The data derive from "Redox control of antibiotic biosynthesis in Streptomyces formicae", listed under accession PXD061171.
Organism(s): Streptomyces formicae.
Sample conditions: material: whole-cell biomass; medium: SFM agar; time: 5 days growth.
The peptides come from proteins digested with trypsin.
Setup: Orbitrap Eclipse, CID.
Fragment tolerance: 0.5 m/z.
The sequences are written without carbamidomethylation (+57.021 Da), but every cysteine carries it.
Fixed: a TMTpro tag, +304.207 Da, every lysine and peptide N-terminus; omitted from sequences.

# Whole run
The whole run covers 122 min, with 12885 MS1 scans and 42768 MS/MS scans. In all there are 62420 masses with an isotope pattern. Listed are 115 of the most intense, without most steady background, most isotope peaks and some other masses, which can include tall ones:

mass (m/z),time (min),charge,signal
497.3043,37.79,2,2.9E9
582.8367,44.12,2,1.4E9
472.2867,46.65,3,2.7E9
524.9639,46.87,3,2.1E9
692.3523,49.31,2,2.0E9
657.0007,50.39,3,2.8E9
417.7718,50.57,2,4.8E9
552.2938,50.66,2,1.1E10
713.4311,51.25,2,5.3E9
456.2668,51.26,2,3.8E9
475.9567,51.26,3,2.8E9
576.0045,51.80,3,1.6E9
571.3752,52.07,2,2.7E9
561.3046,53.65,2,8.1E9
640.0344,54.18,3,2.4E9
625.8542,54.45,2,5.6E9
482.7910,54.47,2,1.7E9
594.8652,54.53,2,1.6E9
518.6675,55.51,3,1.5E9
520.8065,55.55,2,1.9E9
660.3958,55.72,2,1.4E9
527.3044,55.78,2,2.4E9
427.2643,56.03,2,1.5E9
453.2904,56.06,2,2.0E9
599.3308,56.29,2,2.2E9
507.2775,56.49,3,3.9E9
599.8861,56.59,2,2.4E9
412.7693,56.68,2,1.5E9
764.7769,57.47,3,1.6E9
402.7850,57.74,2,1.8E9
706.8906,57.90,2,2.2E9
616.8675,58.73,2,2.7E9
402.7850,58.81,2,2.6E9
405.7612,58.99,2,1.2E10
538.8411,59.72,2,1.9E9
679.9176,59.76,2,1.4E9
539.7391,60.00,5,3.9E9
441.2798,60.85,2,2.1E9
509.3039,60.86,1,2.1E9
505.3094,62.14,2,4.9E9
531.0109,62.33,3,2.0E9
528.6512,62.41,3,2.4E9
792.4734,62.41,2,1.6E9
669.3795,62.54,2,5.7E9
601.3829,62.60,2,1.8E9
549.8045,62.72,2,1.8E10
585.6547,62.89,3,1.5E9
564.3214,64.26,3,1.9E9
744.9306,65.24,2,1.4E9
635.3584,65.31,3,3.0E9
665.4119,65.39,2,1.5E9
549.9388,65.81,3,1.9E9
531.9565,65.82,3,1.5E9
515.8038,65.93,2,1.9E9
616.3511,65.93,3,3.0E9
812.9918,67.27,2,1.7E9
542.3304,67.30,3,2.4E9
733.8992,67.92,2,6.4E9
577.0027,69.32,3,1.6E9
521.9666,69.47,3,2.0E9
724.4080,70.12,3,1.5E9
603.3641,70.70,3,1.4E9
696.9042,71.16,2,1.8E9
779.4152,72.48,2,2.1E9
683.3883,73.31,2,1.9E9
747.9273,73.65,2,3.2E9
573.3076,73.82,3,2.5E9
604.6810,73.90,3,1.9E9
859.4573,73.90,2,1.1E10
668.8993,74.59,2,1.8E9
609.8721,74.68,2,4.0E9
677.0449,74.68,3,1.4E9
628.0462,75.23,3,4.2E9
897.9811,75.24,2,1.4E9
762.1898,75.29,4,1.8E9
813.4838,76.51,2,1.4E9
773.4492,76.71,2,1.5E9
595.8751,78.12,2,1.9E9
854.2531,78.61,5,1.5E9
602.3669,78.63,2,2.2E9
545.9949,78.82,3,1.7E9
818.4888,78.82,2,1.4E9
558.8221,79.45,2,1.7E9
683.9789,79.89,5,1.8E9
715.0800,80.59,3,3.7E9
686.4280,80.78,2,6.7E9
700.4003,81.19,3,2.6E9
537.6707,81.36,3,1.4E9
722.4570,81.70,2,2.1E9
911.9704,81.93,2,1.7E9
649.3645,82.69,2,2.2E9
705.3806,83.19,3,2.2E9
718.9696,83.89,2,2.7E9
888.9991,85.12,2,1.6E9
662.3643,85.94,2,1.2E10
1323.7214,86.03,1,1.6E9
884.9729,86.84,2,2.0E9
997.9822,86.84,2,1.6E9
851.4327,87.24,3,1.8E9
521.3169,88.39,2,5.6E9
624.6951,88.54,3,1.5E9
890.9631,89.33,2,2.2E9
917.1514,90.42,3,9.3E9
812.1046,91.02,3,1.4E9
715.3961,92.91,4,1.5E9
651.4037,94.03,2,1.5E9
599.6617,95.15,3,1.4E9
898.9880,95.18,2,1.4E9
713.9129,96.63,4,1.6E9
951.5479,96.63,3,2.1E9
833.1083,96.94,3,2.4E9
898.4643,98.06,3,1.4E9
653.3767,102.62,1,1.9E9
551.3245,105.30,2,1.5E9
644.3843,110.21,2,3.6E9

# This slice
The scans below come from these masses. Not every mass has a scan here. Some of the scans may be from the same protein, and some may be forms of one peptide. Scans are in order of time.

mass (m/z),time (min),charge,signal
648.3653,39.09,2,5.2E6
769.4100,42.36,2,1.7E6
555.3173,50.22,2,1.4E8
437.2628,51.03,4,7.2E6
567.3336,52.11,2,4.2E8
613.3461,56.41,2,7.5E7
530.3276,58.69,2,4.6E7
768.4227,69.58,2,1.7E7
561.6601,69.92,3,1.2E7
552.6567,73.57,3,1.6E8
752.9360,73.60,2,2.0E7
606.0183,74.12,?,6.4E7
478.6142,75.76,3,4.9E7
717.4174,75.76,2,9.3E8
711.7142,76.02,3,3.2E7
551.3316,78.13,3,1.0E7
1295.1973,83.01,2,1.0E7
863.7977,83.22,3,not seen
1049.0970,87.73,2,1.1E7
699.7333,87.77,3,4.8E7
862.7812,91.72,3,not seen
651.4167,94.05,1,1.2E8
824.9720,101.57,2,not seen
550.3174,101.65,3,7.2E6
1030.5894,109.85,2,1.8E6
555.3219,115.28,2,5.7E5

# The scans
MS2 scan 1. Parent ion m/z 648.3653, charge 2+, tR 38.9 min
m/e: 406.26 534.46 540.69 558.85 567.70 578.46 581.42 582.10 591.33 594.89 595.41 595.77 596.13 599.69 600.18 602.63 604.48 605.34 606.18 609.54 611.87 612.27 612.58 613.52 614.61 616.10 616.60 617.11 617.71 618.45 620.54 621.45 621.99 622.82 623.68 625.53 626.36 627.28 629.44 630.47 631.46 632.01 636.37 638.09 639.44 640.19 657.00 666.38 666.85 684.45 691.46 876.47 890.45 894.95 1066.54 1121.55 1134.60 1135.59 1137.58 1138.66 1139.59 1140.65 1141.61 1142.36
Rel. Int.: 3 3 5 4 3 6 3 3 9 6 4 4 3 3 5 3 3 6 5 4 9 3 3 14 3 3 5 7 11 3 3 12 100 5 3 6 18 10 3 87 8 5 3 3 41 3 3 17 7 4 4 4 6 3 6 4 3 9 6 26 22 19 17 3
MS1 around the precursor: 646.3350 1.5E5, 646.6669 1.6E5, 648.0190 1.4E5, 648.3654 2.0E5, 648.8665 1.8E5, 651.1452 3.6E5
Ions assigned: 639.44 parent-H2O^2 | 890.45 y9 | 578.46 b3 | 605.34 y6 | 1121.55 b9 | 691.46 b4 | 876.47 b6 | 406.26 b1
Candidate: TATIGQGTSR
Est. probability: 0.90

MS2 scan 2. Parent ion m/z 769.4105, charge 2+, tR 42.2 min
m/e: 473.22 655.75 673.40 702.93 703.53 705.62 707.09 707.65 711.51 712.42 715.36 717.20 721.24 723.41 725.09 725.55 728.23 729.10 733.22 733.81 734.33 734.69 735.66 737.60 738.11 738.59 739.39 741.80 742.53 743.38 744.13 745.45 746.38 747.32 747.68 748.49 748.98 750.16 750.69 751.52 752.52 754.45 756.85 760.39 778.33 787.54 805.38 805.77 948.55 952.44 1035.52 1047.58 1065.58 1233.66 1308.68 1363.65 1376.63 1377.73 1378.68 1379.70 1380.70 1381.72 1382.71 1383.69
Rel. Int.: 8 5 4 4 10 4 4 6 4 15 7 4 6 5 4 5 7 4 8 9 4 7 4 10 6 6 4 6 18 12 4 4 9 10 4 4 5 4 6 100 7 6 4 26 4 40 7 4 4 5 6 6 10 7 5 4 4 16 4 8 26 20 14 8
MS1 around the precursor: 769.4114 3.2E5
Ions assigned: 742.53 y7-H2O | 1065.58 b8 | 473.22 y4 | 1035.52 y10 | 1047.58 b8-H2O | 952.44 b7 | 673.40 y6 | 948.55 y9 | 778.33 b5 | 1363.65 b11
Candidate: PTSSTSSLPNSR
Est. probability: 0.90

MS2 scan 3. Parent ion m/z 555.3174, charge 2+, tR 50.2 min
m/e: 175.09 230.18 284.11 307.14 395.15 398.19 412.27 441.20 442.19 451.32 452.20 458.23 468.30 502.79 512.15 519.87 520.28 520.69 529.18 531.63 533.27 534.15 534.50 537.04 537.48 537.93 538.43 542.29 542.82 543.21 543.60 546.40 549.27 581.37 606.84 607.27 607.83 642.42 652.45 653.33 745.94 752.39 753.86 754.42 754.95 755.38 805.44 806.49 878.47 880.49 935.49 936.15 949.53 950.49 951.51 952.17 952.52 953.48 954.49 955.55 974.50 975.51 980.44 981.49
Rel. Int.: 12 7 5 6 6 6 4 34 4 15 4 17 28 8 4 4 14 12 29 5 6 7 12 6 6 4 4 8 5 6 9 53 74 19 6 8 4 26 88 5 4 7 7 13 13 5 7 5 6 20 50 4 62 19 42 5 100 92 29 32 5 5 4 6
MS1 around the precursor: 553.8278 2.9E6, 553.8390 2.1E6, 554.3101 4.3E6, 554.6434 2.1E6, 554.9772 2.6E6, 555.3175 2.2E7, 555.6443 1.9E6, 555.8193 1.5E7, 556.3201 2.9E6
Ions assigned: 652.45 b3 | 546.40 parent-H2O^2 | 935.49 b6 | 441.20 y4-NH3 | 529.18 y5 | 468.30 b1 | 642.42 y6 | 581.37 b2 | 458.23 y4 | 175.09 y1 | 653.33 b3 iso1 | 806.49 b5 | 442.19 y4-NH3 iso1
Candidate: YLAPGER
Est. probability: 0.98

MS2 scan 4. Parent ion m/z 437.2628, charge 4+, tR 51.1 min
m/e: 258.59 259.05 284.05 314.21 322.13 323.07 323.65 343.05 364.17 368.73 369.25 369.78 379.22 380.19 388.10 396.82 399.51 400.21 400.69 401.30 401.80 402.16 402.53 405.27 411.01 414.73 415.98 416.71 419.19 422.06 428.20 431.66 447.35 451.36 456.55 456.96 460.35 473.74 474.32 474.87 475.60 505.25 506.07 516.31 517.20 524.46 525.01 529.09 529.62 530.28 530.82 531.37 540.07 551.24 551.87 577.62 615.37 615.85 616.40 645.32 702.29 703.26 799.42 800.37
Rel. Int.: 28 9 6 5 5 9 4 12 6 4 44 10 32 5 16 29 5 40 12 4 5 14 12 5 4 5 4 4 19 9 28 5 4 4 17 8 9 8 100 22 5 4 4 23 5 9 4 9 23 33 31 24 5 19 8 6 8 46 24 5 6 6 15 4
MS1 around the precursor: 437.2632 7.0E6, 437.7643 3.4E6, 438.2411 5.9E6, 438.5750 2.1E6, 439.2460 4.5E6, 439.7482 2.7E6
Ions assigned: 474.32 b3^2 | 615.85 b6^2 | 369.25 b1^2 | 400.21 y7^2 | 379.22 y3 | 516.31 y4 | 799.42 y7 | 323.07 y5^2 | 702.29 y6 | 322.13 y2 | 645.32 y5 | 517.20 y4 iso1 | 380.19 y3 iso1 | 800.37 y7 iso1 | 505.25 y9^2
Candidate: KPLPGEHGFR
Est. probability: 0.99

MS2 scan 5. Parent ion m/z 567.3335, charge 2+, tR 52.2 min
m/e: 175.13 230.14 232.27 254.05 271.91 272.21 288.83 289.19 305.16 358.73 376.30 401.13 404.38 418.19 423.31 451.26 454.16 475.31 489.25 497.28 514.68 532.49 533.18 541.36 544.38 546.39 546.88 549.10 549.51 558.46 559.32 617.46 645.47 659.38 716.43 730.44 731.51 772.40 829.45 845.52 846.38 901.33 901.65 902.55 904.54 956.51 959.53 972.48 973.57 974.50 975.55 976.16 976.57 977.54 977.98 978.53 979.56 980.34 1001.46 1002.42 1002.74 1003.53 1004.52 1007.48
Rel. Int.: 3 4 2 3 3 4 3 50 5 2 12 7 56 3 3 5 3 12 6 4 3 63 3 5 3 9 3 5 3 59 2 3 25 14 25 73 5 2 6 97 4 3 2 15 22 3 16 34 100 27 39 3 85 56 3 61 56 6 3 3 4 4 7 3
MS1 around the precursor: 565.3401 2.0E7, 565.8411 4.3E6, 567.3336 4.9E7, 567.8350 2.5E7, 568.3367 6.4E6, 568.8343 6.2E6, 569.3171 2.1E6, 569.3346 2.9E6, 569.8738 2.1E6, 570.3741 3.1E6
Ions assigned: 845.52 b6 | 730.44 y8 | 532.49 b3 | 558.46 parent-H2O^2 | 404.38 b1 | 289.19 y3 | 716.43 b5 | 645.47 b4 | 959.53 b8 | 902.55 b7 | 659.38 y7 | 475.31 b2 | 376.30 a1 | 401.13 y4-NH3 | 489.25 y5 | 731.51 y8 iso1 | 272.21 y3-NH3 | 846.38 b6 iso1 | 175.13 y1 | 418.19 y4 | 617.46 a4 | 232.27 y2
Candidate: VAGLAEGGR
Est. probability: 0.99

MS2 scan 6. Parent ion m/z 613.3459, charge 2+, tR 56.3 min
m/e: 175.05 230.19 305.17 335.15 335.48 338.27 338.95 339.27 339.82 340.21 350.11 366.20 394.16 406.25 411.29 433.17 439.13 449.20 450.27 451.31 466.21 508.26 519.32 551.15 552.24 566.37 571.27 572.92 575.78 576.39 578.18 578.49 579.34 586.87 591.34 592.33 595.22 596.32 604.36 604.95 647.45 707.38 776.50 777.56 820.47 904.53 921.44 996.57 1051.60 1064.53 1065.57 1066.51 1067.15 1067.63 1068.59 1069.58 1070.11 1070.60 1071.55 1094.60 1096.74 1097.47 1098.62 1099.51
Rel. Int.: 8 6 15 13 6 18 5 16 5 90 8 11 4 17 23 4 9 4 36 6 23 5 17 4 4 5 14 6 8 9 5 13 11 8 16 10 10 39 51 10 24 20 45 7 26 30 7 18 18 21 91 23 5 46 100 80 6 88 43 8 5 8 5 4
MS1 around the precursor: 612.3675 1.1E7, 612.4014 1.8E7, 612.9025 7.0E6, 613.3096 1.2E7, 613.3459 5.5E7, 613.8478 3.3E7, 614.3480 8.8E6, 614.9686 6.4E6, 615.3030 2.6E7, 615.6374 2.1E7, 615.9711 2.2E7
Ions assigned: 604.36 parent-H2O^2 | 776.50 b5 | 450.27 y3 | 904.53 b6 | 820.47 y7 | 647.45 b4 | 707.38 y6 | 1051.60 b7 | 519.32 b2 | 406.25 b1 | 305.17 y2-NH3 | 579.34 y4 | 576.39 b3 | 175.05 y1 | 777.56 b5 iso1 | 451.31 y3 iso1 | 433.17 y3-NH3
Candidate: TLGAEQFR
Est. probability: 0.99

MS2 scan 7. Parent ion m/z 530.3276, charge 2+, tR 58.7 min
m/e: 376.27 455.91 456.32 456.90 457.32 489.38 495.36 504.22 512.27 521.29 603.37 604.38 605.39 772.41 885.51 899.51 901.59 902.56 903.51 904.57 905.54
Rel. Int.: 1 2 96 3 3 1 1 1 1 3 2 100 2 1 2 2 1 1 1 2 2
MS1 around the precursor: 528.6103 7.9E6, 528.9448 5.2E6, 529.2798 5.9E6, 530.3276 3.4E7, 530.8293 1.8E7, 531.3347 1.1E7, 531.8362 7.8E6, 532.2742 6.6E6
Ions assigned: 604.38 b3 | 456.32 y4 | 521.29 parent-H2O^2 | 605.39 b3 iso1 | 885.51 b6
Candidate: AIDPAIR
Est. probability: 0.45
Not ruled out: ALDPALR (0.45)
Mass alone cannot separate the I and L versions.

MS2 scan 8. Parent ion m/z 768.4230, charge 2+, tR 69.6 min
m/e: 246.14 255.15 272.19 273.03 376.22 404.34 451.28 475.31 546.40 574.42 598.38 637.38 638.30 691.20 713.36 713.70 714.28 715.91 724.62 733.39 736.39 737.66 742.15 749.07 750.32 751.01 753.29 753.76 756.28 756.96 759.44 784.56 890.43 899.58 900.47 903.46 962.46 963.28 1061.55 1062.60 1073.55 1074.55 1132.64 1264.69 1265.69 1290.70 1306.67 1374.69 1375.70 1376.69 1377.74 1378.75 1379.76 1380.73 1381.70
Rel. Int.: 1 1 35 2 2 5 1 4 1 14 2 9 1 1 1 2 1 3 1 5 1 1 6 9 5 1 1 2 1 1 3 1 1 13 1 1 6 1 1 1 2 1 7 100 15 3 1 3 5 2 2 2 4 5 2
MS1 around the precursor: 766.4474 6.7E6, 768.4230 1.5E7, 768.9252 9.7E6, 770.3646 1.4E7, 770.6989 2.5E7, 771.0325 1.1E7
Ions assigned: 1264.69 b9 | 272.19 y2 | 1265.69 b9 iso1 | 574.42 b3 | 899.58 b6 | 637.38 y5 | 962.46 y8 | 404.34 b1 | 475.31 b2 | 759.44 parent-H2O^2 | 376.22 a1 | 900.47 b6 iso1 | 638.30 y5 iso1 | 784.56 b5 | 963.28 y8 iso1
Candidate: VAVPLDYSDPR
Est. probability: 0.99

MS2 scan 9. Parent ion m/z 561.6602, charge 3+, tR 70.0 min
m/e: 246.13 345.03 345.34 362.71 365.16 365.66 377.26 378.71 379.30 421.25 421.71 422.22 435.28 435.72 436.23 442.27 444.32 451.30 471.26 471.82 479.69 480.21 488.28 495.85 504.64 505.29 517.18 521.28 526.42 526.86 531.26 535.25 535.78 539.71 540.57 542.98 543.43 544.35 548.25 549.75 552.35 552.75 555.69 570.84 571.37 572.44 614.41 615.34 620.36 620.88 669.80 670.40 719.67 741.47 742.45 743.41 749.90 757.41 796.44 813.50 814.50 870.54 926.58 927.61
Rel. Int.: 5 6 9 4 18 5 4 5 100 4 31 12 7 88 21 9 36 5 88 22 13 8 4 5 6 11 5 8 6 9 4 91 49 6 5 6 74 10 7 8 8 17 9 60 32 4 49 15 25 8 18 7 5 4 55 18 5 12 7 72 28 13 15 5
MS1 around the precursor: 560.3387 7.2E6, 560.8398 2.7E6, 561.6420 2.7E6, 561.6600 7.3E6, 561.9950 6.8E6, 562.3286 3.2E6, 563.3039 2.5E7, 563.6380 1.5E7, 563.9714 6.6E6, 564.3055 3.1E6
Ions assigned: 379.30 b3^2 | 535.25 b6^2 | 435.72 b4^2 | 471.26 b5^2 | 543.43 y5 | 813.50 y8 | 570.84 b7^2 | 742.45 y7 | 614.41 y6 | 444.32 y4 | 571.37 b2 | 814.50 y8 iso1 | 620.36 b8^2 | 743.41 y7 iso1 | 669.80 b9^2 | 926.58 y9 | 615.34 y6 iso1 | 870.54 b4 | 757.41 b3 | 544.35 y5 iso1 | 442.27 b1 | 345.34 y3 | 555.69 parent-H2O^3 | 796.44 y8-NH3 | 246.13 y2 | 927.61 y9 iso1 | 719.67 b10^2 | 572.44 b2 iso1
Candidate: HEWIAQAVVVAR
Est. probability: 0.99

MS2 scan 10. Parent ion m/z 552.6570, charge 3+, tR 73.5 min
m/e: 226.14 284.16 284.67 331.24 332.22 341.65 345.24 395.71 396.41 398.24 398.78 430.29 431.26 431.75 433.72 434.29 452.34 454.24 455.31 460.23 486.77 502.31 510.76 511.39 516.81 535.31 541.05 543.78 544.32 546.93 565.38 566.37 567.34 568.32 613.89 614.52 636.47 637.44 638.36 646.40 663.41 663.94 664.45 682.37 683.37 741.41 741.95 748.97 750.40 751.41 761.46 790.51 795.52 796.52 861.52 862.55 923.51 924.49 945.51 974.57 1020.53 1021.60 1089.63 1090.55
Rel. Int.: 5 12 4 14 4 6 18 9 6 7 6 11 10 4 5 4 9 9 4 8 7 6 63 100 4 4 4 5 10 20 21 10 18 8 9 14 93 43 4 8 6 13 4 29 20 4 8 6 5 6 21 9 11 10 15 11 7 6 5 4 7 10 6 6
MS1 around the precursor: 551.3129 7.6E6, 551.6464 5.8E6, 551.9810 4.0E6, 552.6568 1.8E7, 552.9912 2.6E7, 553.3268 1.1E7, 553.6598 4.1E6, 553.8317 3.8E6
Ions assigned: 636.47 b3 | 510.76 y10^2 | 637.44 b3 iso1 | 682.37 y6 | 565.38 b2 | 567.34 y5 | 861.52 b6 | 331.24 y3 | 430.29 y4 | 795.52 y7 | 566.37 b2 iso1 | 790.51 b5 | 613.89 b9^2 | 452.34 b1 | 395.71 b5^2 | 568.32 y5 iso1 | 1020.53 y10 | 398.24 y7^2 | 923.51 y9 | 341.65 y6^2 | 663.41 b10^2 | 1089.63 b8 | 433.72 y8^2 | 741.41 b12^2 | 974.57 b7
Candidate: FLAPGAIDHVGVR
Est. probability: 0.99

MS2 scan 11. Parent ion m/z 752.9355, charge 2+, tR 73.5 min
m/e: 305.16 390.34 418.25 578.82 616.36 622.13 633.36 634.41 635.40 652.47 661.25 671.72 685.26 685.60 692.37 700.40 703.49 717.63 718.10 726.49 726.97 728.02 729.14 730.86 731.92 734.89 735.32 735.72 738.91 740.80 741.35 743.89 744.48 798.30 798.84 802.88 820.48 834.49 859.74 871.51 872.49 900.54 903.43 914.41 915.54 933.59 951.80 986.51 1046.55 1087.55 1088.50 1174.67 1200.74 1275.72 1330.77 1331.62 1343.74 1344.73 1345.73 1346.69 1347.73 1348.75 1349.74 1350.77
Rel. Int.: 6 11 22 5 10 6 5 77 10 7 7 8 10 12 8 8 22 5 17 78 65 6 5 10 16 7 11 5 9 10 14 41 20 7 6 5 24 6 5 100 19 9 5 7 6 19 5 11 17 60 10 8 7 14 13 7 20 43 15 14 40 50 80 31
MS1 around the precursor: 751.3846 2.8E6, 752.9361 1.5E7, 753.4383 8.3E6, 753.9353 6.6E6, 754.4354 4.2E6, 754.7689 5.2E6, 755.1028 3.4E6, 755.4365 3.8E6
Ions assigned: 871.51 y8 | 634.41 b3 | 1087.55 y10 | 743.89 parent-H2O^2 | 820.48 b5 | 418.25 b1 | 872.49 y8 iso1 | 933.59 b6 | 1046.55 b7 | 1330.77 b10 | 685.60 y6 | 390.34 a1 | 986.51 y9 | 635.40 b3 iso1 | 1088.50 y10 iso1 | 616.36 b3-H2O | 1174.67 b8 | 1331.62 b10 iso1
Candidate: ITDGELLQGVR
Est. probability: 0.99

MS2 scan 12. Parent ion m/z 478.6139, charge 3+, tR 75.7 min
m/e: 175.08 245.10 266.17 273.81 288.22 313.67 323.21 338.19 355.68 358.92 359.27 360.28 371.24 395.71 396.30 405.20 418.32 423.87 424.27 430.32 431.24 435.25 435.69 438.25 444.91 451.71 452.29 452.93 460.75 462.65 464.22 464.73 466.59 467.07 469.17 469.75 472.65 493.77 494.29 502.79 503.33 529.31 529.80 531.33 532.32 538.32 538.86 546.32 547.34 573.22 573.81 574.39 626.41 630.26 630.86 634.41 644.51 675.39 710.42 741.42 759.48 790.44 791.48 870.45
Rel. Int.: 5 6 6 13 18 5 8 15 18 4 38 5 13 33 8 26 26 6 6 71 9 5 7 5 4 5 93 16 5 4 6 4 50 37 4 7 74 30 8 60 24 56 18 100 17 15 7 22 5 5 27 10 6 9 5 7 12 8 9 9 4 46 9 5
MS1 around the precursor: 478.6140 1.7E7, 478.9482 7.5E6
Ions assigned: 531.33 y5 | 452.29 b5^2 | 472.65 parent-H2O^3 | 430.32 y4 | 502.79 b6^2 | 529.31 b7-H2O^2 or b2-NH3 | 790.44 b4 | 359.27 y3 | 395.71 b4^2 | 493.77 b6-H2O^2 | 573.81 b8^2 | 418.32 b1 | 546.32 b2 | 288.22 y2 | 532.32 y5 iso1 | 538.32 b7^2 | 338.19 b3^2 | 273.81 b2^2 | 371.24 y7-H2O^2 | 644.51 y6 | 791.48 b4 iso1 | 630.26 b9^2 | 431.24 y4 iso1 | 741.42 y7-H2O | 675.39 b3 | 266.17 y5^2 | 626.41 y6-H2O | 870.45 y8-H2O | 175.08 y1 | 547.34 b2 iso1 | 360.28 y3 iso1 | 759.48 y7 | 444.91 y8^2
Candidate: LQEDLTAAIR
Est. probability: 0.99

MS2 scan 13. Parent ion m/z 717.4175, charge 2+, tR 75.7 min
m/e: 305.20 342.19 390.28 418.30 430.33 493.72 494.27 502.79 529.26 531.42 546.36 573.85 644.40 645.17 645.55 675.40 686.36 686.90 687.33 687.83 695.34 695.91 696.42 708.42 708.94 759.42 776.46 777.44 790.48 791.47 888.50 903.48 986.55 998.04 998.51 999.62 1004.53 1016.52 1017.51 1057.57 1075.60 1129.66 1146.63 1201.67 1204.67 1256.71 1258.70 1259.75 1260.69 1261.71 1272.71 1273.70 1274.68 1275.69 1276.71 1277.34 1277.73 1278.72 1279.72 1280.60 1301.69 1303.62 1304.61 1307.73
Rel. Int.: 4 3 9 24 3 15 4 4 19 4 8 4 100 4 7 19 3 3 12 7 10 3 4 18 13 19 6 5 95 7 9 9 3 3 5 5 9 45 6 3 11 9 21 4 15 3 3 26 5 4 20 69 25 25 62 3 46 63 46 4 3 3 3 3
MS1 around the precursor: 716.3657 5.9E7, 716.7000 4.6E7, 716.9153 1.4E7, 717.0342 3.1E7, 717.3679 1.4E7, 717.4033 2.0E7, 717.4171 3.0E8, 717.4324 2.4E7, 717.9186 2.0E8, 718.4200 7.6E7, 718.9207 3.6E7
The same neutral mass as scan 12, in a different charge state and at about the same time. Shared peaks include that scan's b1, b2, b3, b4, y4, y5, y6 and y7.
Ions assigned: 644.40 y6 | 790.48 b4 | 1016.52 y9 | 1259.75 b9 | 418.30 b1 | 1146.63 b8 | 675.40 b3 | 529.26 b2-NH3 | 759.42 y7 | 708.42 parent-H2O^2 | 1075.60 b7 | 888.50 y8 | 903.48 b5 | 390.28 a1 | 1129.66 b8-NH3 | 1004.53 b6 | 546.36 b2 | 791.47 b4 iso1 | 1017.51 y9 iso1 | 1260.69 b9 iso1 | 998.51 y9-H2O | 531.42 y5 | 986.55 b6-H2O | 1057.57 b7-H2O | 430.33 y4 | 342.19 y3-NH3
Candidate: LQEDLTAAIR
Est. probability: 0.99

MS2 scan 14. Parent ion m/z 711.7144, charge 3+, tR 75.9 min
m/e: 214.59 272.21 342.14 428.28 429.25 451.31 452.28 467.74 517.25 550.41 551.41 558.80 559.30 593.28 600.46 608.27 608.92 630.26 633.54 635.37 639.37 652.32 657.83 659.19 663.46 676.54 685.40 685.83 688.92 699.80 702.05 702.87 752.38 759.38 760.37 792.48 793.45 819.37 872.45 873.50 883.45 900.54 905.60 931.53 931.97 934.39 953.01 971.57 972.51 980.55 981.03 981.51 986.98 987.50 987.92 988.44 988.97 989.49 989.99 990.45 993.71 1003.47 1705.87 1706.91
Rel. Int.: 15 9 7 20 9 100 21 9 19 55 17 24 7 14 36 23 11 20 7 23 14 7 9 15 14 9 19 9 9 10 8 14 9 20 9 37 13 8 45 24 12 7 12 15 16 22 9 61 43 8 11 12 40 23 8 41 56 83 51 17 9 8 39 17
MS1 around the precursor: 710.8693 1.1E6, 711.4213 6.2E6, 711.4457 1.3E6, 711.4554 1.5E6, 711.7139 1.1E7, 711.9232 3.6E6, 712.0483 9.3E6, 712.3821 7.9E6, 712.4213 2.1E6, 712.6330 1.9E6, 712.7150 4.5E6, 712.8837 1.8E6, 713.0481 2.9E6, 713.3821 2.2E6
Ions assigned: 1705.87 b13 | 600.46 y10^2 | 558.80 b8-H2O^2 | 608.27 b9-H2O^2 | 934.39 b6 | 428.28 y3 | 1706.91 b13 iso1 | 931.97 b14^2 | 214.59 y3^2 | 593.28 b3 | 639.37 y5-NH3 | 883.45 y7-NH3 | 467.74 b6^2 | 752.38 y6-NH3 | 657.83 y11^2 | 272.21 y2 | 819.37 b5 | 900.54 y7
Candidate: NSSPEDVTVMILDRPR
Est. probability: 0.90

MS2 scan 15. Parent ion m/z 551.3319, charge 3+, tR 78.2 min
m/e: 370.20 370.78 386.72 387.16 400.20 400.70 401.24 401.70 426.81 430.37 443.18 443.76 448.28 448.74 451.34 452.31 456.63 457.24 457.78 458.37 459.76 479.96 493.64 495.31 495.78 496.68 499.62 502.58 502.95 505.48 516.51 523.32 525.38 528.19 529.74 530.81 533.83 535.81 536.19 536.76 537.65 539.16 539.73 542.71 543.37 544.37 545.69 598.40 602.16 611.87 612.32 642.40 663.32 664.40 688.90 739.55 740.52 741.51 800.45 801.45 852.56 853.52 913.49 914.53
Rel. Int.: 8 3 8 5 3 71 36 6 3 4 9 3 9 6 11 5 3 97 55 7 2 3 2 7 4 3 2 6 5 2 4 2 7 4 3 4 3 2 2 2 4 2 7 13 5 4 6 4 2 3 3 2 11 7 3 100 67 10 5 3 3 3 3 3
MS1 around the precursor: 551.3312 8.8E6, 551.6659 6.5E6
Ions assigned: 739.55 y7 or b12^2 | 457.24 b6^2 | 400.70 b5^2 | 663.32 b4 | 448.28 b6-H2O^2 | 664.40 b4 iso1 | 800.45 b5 | 543.37 y5 | 430.37 y4 | 801.45 b5 iso1 | 852.56 y8 | 913.49 b6 | 642.40 y6
Candidate: AATDHLPVLAALR
Est. probability: 0.98

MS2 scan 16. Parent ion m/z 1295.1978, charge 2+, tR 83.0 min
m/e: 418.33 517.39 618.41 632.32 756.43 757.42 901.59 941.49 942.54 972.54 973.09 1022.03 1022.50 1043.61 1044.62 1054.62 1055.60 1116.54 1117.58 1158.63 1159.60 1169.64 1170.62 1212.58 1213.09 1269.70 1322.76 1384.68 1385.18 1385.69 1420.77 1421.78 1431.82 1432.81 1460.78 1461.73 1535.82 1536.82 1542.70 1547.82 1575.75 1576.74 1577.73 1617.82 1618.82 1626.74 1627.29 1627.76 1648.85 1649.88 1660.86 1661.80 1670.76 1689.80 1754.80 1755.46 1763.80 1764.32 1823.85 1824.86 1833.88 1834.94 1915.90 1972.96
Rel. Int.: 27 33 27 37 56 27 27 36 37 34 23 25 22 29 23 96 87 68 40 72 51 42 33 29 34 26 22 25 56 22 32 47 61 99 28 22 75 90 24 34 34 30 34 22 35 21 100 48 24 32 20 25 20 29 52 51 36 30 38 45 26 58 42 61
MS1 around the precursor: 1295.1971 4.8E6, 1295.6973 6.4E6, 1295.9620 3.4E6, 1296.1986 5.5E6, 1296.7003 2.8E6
Ions assigned: 1054.62 y10 | 1535.82 b12 | 1158.63 b9 | 1431.82 y13 | 756.43 y7 | 1159.60 b9 iso1 | 1169.64 y11 | 941.49 y9 | 972.54 b7 | 1170.62 y11 iso1 | 517.39 b2 | 1420.77 b11 | 1043.61 b8 | 418.33 b1 | 757.42 y7 iso1 | 618.41 b3 | 901.59 b6 | 1833.88 b15 | 1648.85 b13 | 1044.62 b8 iso1 | 1617.82 y15
Candidate: LVTGPEAADYVDINAPASVNIR
Est. probability: 0.99

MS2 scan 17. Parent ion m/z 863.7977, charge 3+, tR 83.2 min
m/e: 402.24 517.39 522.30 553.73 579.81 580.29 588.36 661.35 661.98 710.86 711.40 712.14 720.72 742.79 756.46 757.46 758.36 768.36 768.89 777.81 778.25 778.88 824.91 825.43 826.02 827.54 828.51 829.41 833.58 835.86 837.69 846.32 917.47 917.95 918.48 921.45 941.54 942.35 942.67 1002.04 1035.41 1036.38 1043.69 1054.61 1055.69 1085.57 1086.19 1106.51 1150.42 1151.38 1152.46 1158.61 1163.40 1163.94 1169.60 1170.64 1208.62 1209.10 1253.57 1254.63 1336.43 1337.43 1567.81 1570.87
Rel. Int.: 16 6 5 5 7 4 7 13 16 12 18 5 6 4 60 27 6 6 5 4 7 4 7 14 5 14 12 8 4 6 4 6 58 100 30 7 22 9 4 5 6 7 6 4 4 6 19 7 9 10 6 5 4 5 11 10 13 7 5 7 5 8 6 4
The same neutral mass as scan 16, at another charge and at about the same time. The peaks in common include that scan's b2, b8, b9, y7, y9, y10 and y11.
Ions assigned: 917.95 b15^2 | 756.46 y7 | 757.46 y7 iso1 | 941.54 y9 | 402.24 y3 | 825.43 b13^2 | 827.54 y8 | 661.35 b10^2 | 1208.62 b21^2 | 710.86 b11^2 | 1169.60 y11 | 1151.38 b20^2 | 1170.64 y11 iso1 | 942.35 y9 iso1 | 588.36 y5 | 517.39 b2 | 1043.69 b8 | 1085.57 b19-H2O^2 | 768.36 b12^2 | 1158.61 b9 | 1054.61 y10
Candidate: LVTGPEAADYVDINAPASVNIR
Est. probability: 0.99

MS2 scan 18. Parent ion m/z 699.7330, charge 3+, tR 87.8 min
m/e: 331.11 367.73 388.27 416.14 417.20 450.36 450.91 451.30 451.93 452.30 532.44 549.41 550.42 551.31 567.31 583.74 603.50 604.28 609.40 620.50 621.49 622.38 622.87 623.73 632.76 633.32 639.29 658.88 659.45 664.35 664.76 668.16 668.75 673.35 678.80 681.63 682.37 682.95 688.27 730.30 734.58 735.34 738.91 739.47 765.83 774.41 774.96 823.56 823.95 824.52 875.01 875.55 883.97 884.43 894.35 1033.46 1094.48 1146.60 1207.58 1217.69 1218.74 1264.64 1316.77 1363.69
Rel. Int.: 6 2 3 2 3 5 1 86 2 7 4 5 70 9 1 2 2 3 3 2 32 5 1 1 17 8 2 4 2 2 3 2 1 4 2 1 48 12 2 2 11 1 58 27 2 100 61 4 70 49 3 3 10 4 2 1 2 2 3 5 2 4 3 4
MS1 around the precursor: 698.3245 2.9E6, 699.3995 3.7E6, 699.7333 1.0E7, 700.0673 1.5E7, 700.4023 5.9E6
Ions assigned: 774.41 b11^2 | 451.30 y1 | 550.42 y2 | 738.91 b10^2 | 682.37 b3 or b9^2 | 621.49 y3 | 734.58 y4 | 551.31 y2 iso1 | 622.38 y3 iso1 | 1363.69 b9 | 884.43 a5 | 532.44 y2-H2O | 823.56 y12^2 | 673.35 b9-H2O^2 | 1207.58 b8 | 603.50 y3-H2O | 567.31 b2
Candidate: FDDDDVPVRLAVK
Est. probability: 0.95

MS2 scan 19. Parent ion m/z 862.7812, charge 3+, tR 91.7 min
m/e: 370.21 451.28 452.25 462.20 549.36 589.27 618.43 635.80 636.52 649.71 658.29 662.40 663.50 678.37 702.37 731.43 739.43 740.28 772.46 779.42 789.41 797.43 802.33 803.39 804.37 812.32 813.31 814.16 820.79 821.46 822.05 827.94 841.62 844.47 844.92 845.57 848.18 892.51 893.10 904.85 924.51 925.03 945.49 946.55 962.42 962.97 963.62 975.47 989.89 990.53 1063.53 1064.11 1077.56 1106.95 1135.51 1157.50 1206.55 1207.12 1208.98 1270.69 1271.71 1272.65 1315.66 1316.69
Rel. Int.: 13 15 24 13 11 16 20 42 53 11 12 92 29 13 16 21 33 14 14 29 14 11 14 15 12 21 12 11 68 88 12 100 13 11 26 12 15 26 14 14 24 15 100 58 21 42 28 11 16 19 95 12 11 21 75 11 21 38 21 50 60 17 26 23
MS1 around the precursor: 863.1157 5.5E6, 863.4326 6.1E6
Ions assigned: 945.49 b5 | 662.40 b3 | 820.79 y15^2 | 946.55 b5 iso1 | 1270.69 y11 | 962.97 y17^2 | 635.80 y11^2 | 663.50 b3 iso1 | 1315.66 b9 | 452.25 b1 | 1316.69 b9 iso1 | 731.43 a4 | 589.27 y5 | 702.37 y6 | 803.39 y7 | 772.46 y14^2 | 549.36 b2
Candidate: M(+15.99)PIPWPGSEPEQLTLDDIAR with an M+1 precursor
Est. probability: 0.90

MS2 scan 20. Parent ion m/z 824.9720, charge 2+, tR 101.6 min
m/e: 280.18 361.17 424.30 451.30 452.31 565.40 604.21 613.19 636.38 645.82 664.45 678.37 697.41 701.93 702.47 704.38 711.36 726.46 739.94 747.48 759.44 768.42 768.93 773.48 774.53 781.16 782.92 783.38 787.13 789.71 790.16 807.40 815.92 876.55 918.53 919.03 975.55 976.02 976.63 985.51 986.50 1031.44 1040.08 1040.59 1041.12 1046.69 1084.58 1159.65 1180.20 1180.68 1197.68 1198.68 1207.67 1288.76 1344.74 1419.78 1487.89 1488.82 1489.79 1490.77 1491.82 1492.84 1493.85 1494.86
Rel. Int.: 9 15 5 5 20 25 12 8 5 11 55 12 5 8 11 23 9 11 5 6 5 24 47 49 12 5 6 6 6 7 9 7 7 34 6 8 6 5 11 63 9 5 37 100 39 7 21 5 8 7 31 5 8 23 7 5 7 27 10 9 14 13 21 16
Ions assigned: 985.51 y8 | 664.45 b3 | 773.48 y6 | 876.55 b5 | 1197.68 y10 | 565.40 b2 | 1288.76 b9 | 1084.58 y9 | 452.31 b1 | 361.17 y2 | 774.53 y6 iso1 | 986.50 y8 iso1 | 1180.68 y10-NH3 | 1046.69 b7 | 815.92 parent-H2O^2 | 975.55 b6 | 424.30 a1 | 1159.65 b8 | 1198.68 y10 iso1 | 636.38 a3
Candidate: FLVPDVALEWR
Est. probability: 0.99

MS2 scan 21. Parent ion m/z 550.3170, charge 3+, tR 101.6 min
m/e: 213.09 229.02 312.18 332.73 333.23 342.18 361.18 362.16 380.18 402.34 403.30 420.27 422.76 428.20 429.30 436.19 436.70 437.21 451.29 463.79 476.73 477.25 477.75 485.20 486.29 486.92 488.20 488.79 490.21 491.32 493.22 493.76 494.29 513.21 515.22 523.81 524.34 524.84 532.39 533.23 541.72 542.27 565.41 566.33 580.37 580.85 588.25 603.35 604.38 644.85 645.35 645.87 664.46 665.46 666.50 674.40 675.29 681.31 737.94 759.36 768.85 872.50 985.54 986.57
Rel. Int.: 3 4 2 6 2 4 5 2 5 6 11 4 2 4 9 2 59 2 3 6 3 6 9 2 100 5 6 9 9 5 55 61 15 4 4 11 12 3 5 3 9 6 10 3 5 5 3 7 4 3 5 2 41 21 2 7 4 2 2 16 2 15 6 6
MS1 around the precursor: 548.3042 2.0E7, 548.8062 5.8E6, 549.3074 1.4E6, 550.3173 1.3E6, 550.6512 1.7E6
The same neutral mass as scan 20, in a different charge state and at about the same time. Recurring here: that scan's b2, b3, y2 and y8.
Ions assigned: 493.76 y8^2 | 664.46 b3 | 665.46 b3 iso1 | 523.81 b7^2 | 565.41 b2 | 488.79 b6^2 | 490.21 y3 | 603.35 y4 | 674.40 y5 | 985.54 y8 | 580.37 b8^2 | 361.18 y2 | 675.29 y5 iso1 | 566.33 b2 iso1 | 644.85 b9^2
Candidate: FLVPDVALEWR
Est. probability: 0.99

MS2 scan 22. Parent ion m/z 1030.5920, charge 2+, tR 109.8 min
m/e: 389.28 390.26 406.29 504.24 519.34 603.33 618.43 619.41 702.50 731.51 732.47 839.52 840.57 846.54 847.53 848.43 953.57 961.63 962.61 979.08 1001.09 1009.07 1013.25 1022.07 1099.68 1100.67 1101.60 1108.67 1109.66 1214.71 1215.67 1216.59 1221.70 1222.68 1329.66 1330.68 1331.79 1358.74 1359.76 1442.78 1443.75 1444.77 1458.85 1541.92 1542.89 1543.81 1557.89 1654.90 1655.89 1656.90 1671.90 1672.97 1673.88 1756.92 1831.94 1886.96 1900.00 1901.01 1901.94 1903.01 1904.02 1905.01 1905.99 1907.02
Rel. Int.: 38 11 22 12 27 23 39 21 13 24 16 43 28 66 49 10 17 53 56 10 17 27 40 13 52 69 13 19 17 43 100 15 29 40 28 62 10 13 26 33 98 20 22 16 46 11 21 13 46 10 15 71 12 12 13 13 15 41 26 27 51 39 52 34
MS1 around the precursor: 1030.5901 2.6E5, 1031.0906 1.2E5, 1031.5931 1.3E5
Ions assigned: 846.54 b5 | 961.63 b6 | 1099.68 y9 | 1214.71 y10 | 839.52 y7 | 618.43 b3 | 389.28 y3 | 1442.78 y12 | 1221.70 b8 | 840.57 y7 iso1 | 1329.66 y11 | 519.34 b2 | 731.51 b4 | 603.33 y5 | 406.29 b1 | 619.41 b3 iso1 | 1108.67 b7 | 1109.66 b7 iso1 | 1541.92 y13 | 1671.90 b12 | 1654.90 y14 | 1358.74 b9 | 702.50 y6 | 504.24 y4 | 390.26 y3 iso1
Candidate: TLVLDDFIHVVDTLR
Est. probability: 0.99

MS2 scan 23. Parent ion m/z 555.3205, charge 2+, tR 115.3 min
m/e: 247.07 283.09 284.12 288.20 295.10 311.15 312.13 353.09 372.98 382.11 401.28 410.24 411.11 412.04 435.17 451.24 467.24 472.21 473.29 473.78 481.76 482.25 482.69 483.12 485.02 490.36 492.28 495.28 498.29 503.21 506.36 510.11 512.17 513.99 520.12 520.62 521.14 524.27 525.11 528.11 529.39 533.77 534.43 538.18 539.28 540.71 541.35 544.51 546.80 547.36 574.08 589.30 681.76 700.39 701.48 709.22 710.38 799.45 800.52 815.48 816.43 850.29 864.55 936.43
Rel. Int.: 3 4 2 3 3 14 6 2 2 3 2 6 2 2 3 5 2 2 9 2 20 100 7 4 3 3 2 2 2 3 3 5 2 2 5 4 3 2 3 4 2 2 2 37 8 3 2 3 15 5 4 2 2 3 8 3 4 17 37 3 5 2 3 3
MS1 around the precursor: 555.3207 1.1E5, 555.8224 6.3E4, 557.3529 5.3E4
Ions assigned: no ion series assigned
Candidate: unassigned

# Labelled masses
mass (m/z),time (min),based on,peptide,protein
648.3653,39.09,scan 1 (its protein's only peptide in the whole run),TATIGQGTSR,Activator of Hsp90 ATPase homologue 1/2-like C-terminal domain-containing protein (A0A291QD42) (rests on one peptide)
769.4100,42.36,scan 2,PTSSTSSLPNSR,Endonuclease/exonuclease/phosphatase domain-containing protein (A0A291Q6F4)
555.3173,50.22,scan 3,YLAPGER,"Siderophore synthetase component, ligase (A0A291QHF0)"
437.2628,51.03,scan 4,KPLPGEHGFR,Phytoene desaturase (A0A291QKT9)
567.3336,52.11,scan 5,VAGLAEGGR,Transamidase GatB domain protein (A0A291QCX2)
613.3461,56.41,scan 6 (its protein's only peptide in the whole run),TLGAEQFR,Cobalt-precorrin-4 C11-methyltransferase (A0A291QI35) (rests on one peptide)
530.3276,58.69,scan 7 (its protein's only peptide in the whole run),AIDPAIR (I or L uncertain),Beta-galactosidase (A0A291QFG0) (rests on one peptide)
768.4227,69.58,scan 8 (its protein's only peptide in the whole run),VAVPLDYSDPR,Exported protease (A0A291Q4K4) (rests on one peptide)
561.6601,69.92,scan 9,HEWIAQAVVVAR,"Siderophore biosynthesis non-ribosomal peptide synthetase modules, Bacillibactin synthetase component F (A0A291Q2E3)"
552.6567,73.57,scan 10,FLAPGAIDHVGVR,"Oxidoreductase, Gfo/Idh/MocA family (A0A291Q3J5)"
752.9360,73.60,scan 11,ITDGELLQGVR,"Fructose-1,6-bisphosphatase (A0A291QEP9)"
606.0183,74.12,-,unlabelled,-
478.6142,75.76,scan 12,LQEDLTAAIR,Transamidase GatB domain protein (A0A291QCX2)
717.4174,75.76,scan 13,LQEDLTAAIR,Transamidase GatB domain protein (A0A291QCX2)
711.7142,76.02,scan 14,NSSPEDVTVMILDRPR,"Fructose-1,6-bisphosphatase (A0A291QEP9)"
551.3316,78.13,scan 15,AATDHLPVLAALR,Endonuclease/exonuclease/phosphatase domain-containing protein (A0A291Q6F4)
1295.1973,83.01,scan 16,LVTGPEAADYVDINAPASVNIR,"Fructose-1,6-bisphosphatase (A0A291QEP9)"
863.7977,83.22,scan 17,LVTGPEAADYVDINAPASVNIR,"Fructose-1,6-bisphosphatase (A0A291QEP9)"
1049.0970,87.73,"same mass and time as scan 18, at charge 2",FDDDDVPVRLAVK,"Siderophore synthetase component, ligase (A0A291QHF0)"
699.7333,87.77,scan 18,FDDDDVPVRLAVK,"Siderophore synthetase component, ligase (A0A291QHF0)"
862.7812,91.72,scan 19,M(+15.99)PIPWPGSEPEQLTLDDIAR with an M+1 precursor,Phytoene desaturase (A0A291QKT9)
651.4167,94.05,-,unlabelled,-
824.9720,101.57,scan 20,FLVPDVALEWR,"Siderophore biosynthesis non-ribosomal peptide synthetase modules, Bacillibactin synthetase component F (A0A291Q2E3)"
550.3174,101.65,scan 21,FLVPDVALEWR,"Siderophore biosynthesis non-ribosomal peptide synthetase modules, Bacillibactin synthetase component F (A0A291Q2E3)"
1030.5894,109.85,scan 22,TLVLDDFIHVVDTLR,"Oxidoreductase, Gfo/Idh/MocA family (A0A291Q3J5)"
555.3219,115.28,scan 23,unlabelled,-

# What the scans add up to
- Scans 2 and 15: 2 peptides of Endonuclease/exonuclease/phosphatase domain-containing protein (KY5_2110c, A0A291Q6F4). These scans cover residues 2-13 and 237-249 of its 253 residues.
- Scans 3 and 18: 2 peptides of Siderophore synthetase component, ligase (KY5_5929, A0A291QHF0). These scans cover residues 403-409 and 475-487 of its 622 residues.
- Scans 4 and 19: 2 peptides of Phytoene desaturase (KY5_7047c, A0A291QKT9). These scans cover residues 99-108 and 155-174 of its 597 residues.
- Scans 5, 12 and 13: 2 peptides of Transamidase GatB domain protein (KY5_4329, A0A291QCX2). These scans cover residues 8-17 and 135-143 of its 154 residues.
- Scans 9, 20 and 21: 2 peptides of Siderophore biosynthesis non-ribosomal peptide synthetase modules, Bacillibactin synthetase component F (KY5_0912, A0A291Q2E3). These scans cover residues 79-89 and 887-898 of its 1294 residues.
- Scans 10 and 22: 2 peptides of Oxidoreductase, Gfo/Idh/MocA family (KY5_1070c, A0A291Q3J5). These scans cover residues 155-182 of its 301 residues.
- Scans 11, 14, 16 and 17: 3 peptides of Fructose-1,6-bisphosphatase (KY5_5173c, A0A291QEP9). These scans cover residues 140-161, 168-183 and 289-299 of its 343 residues.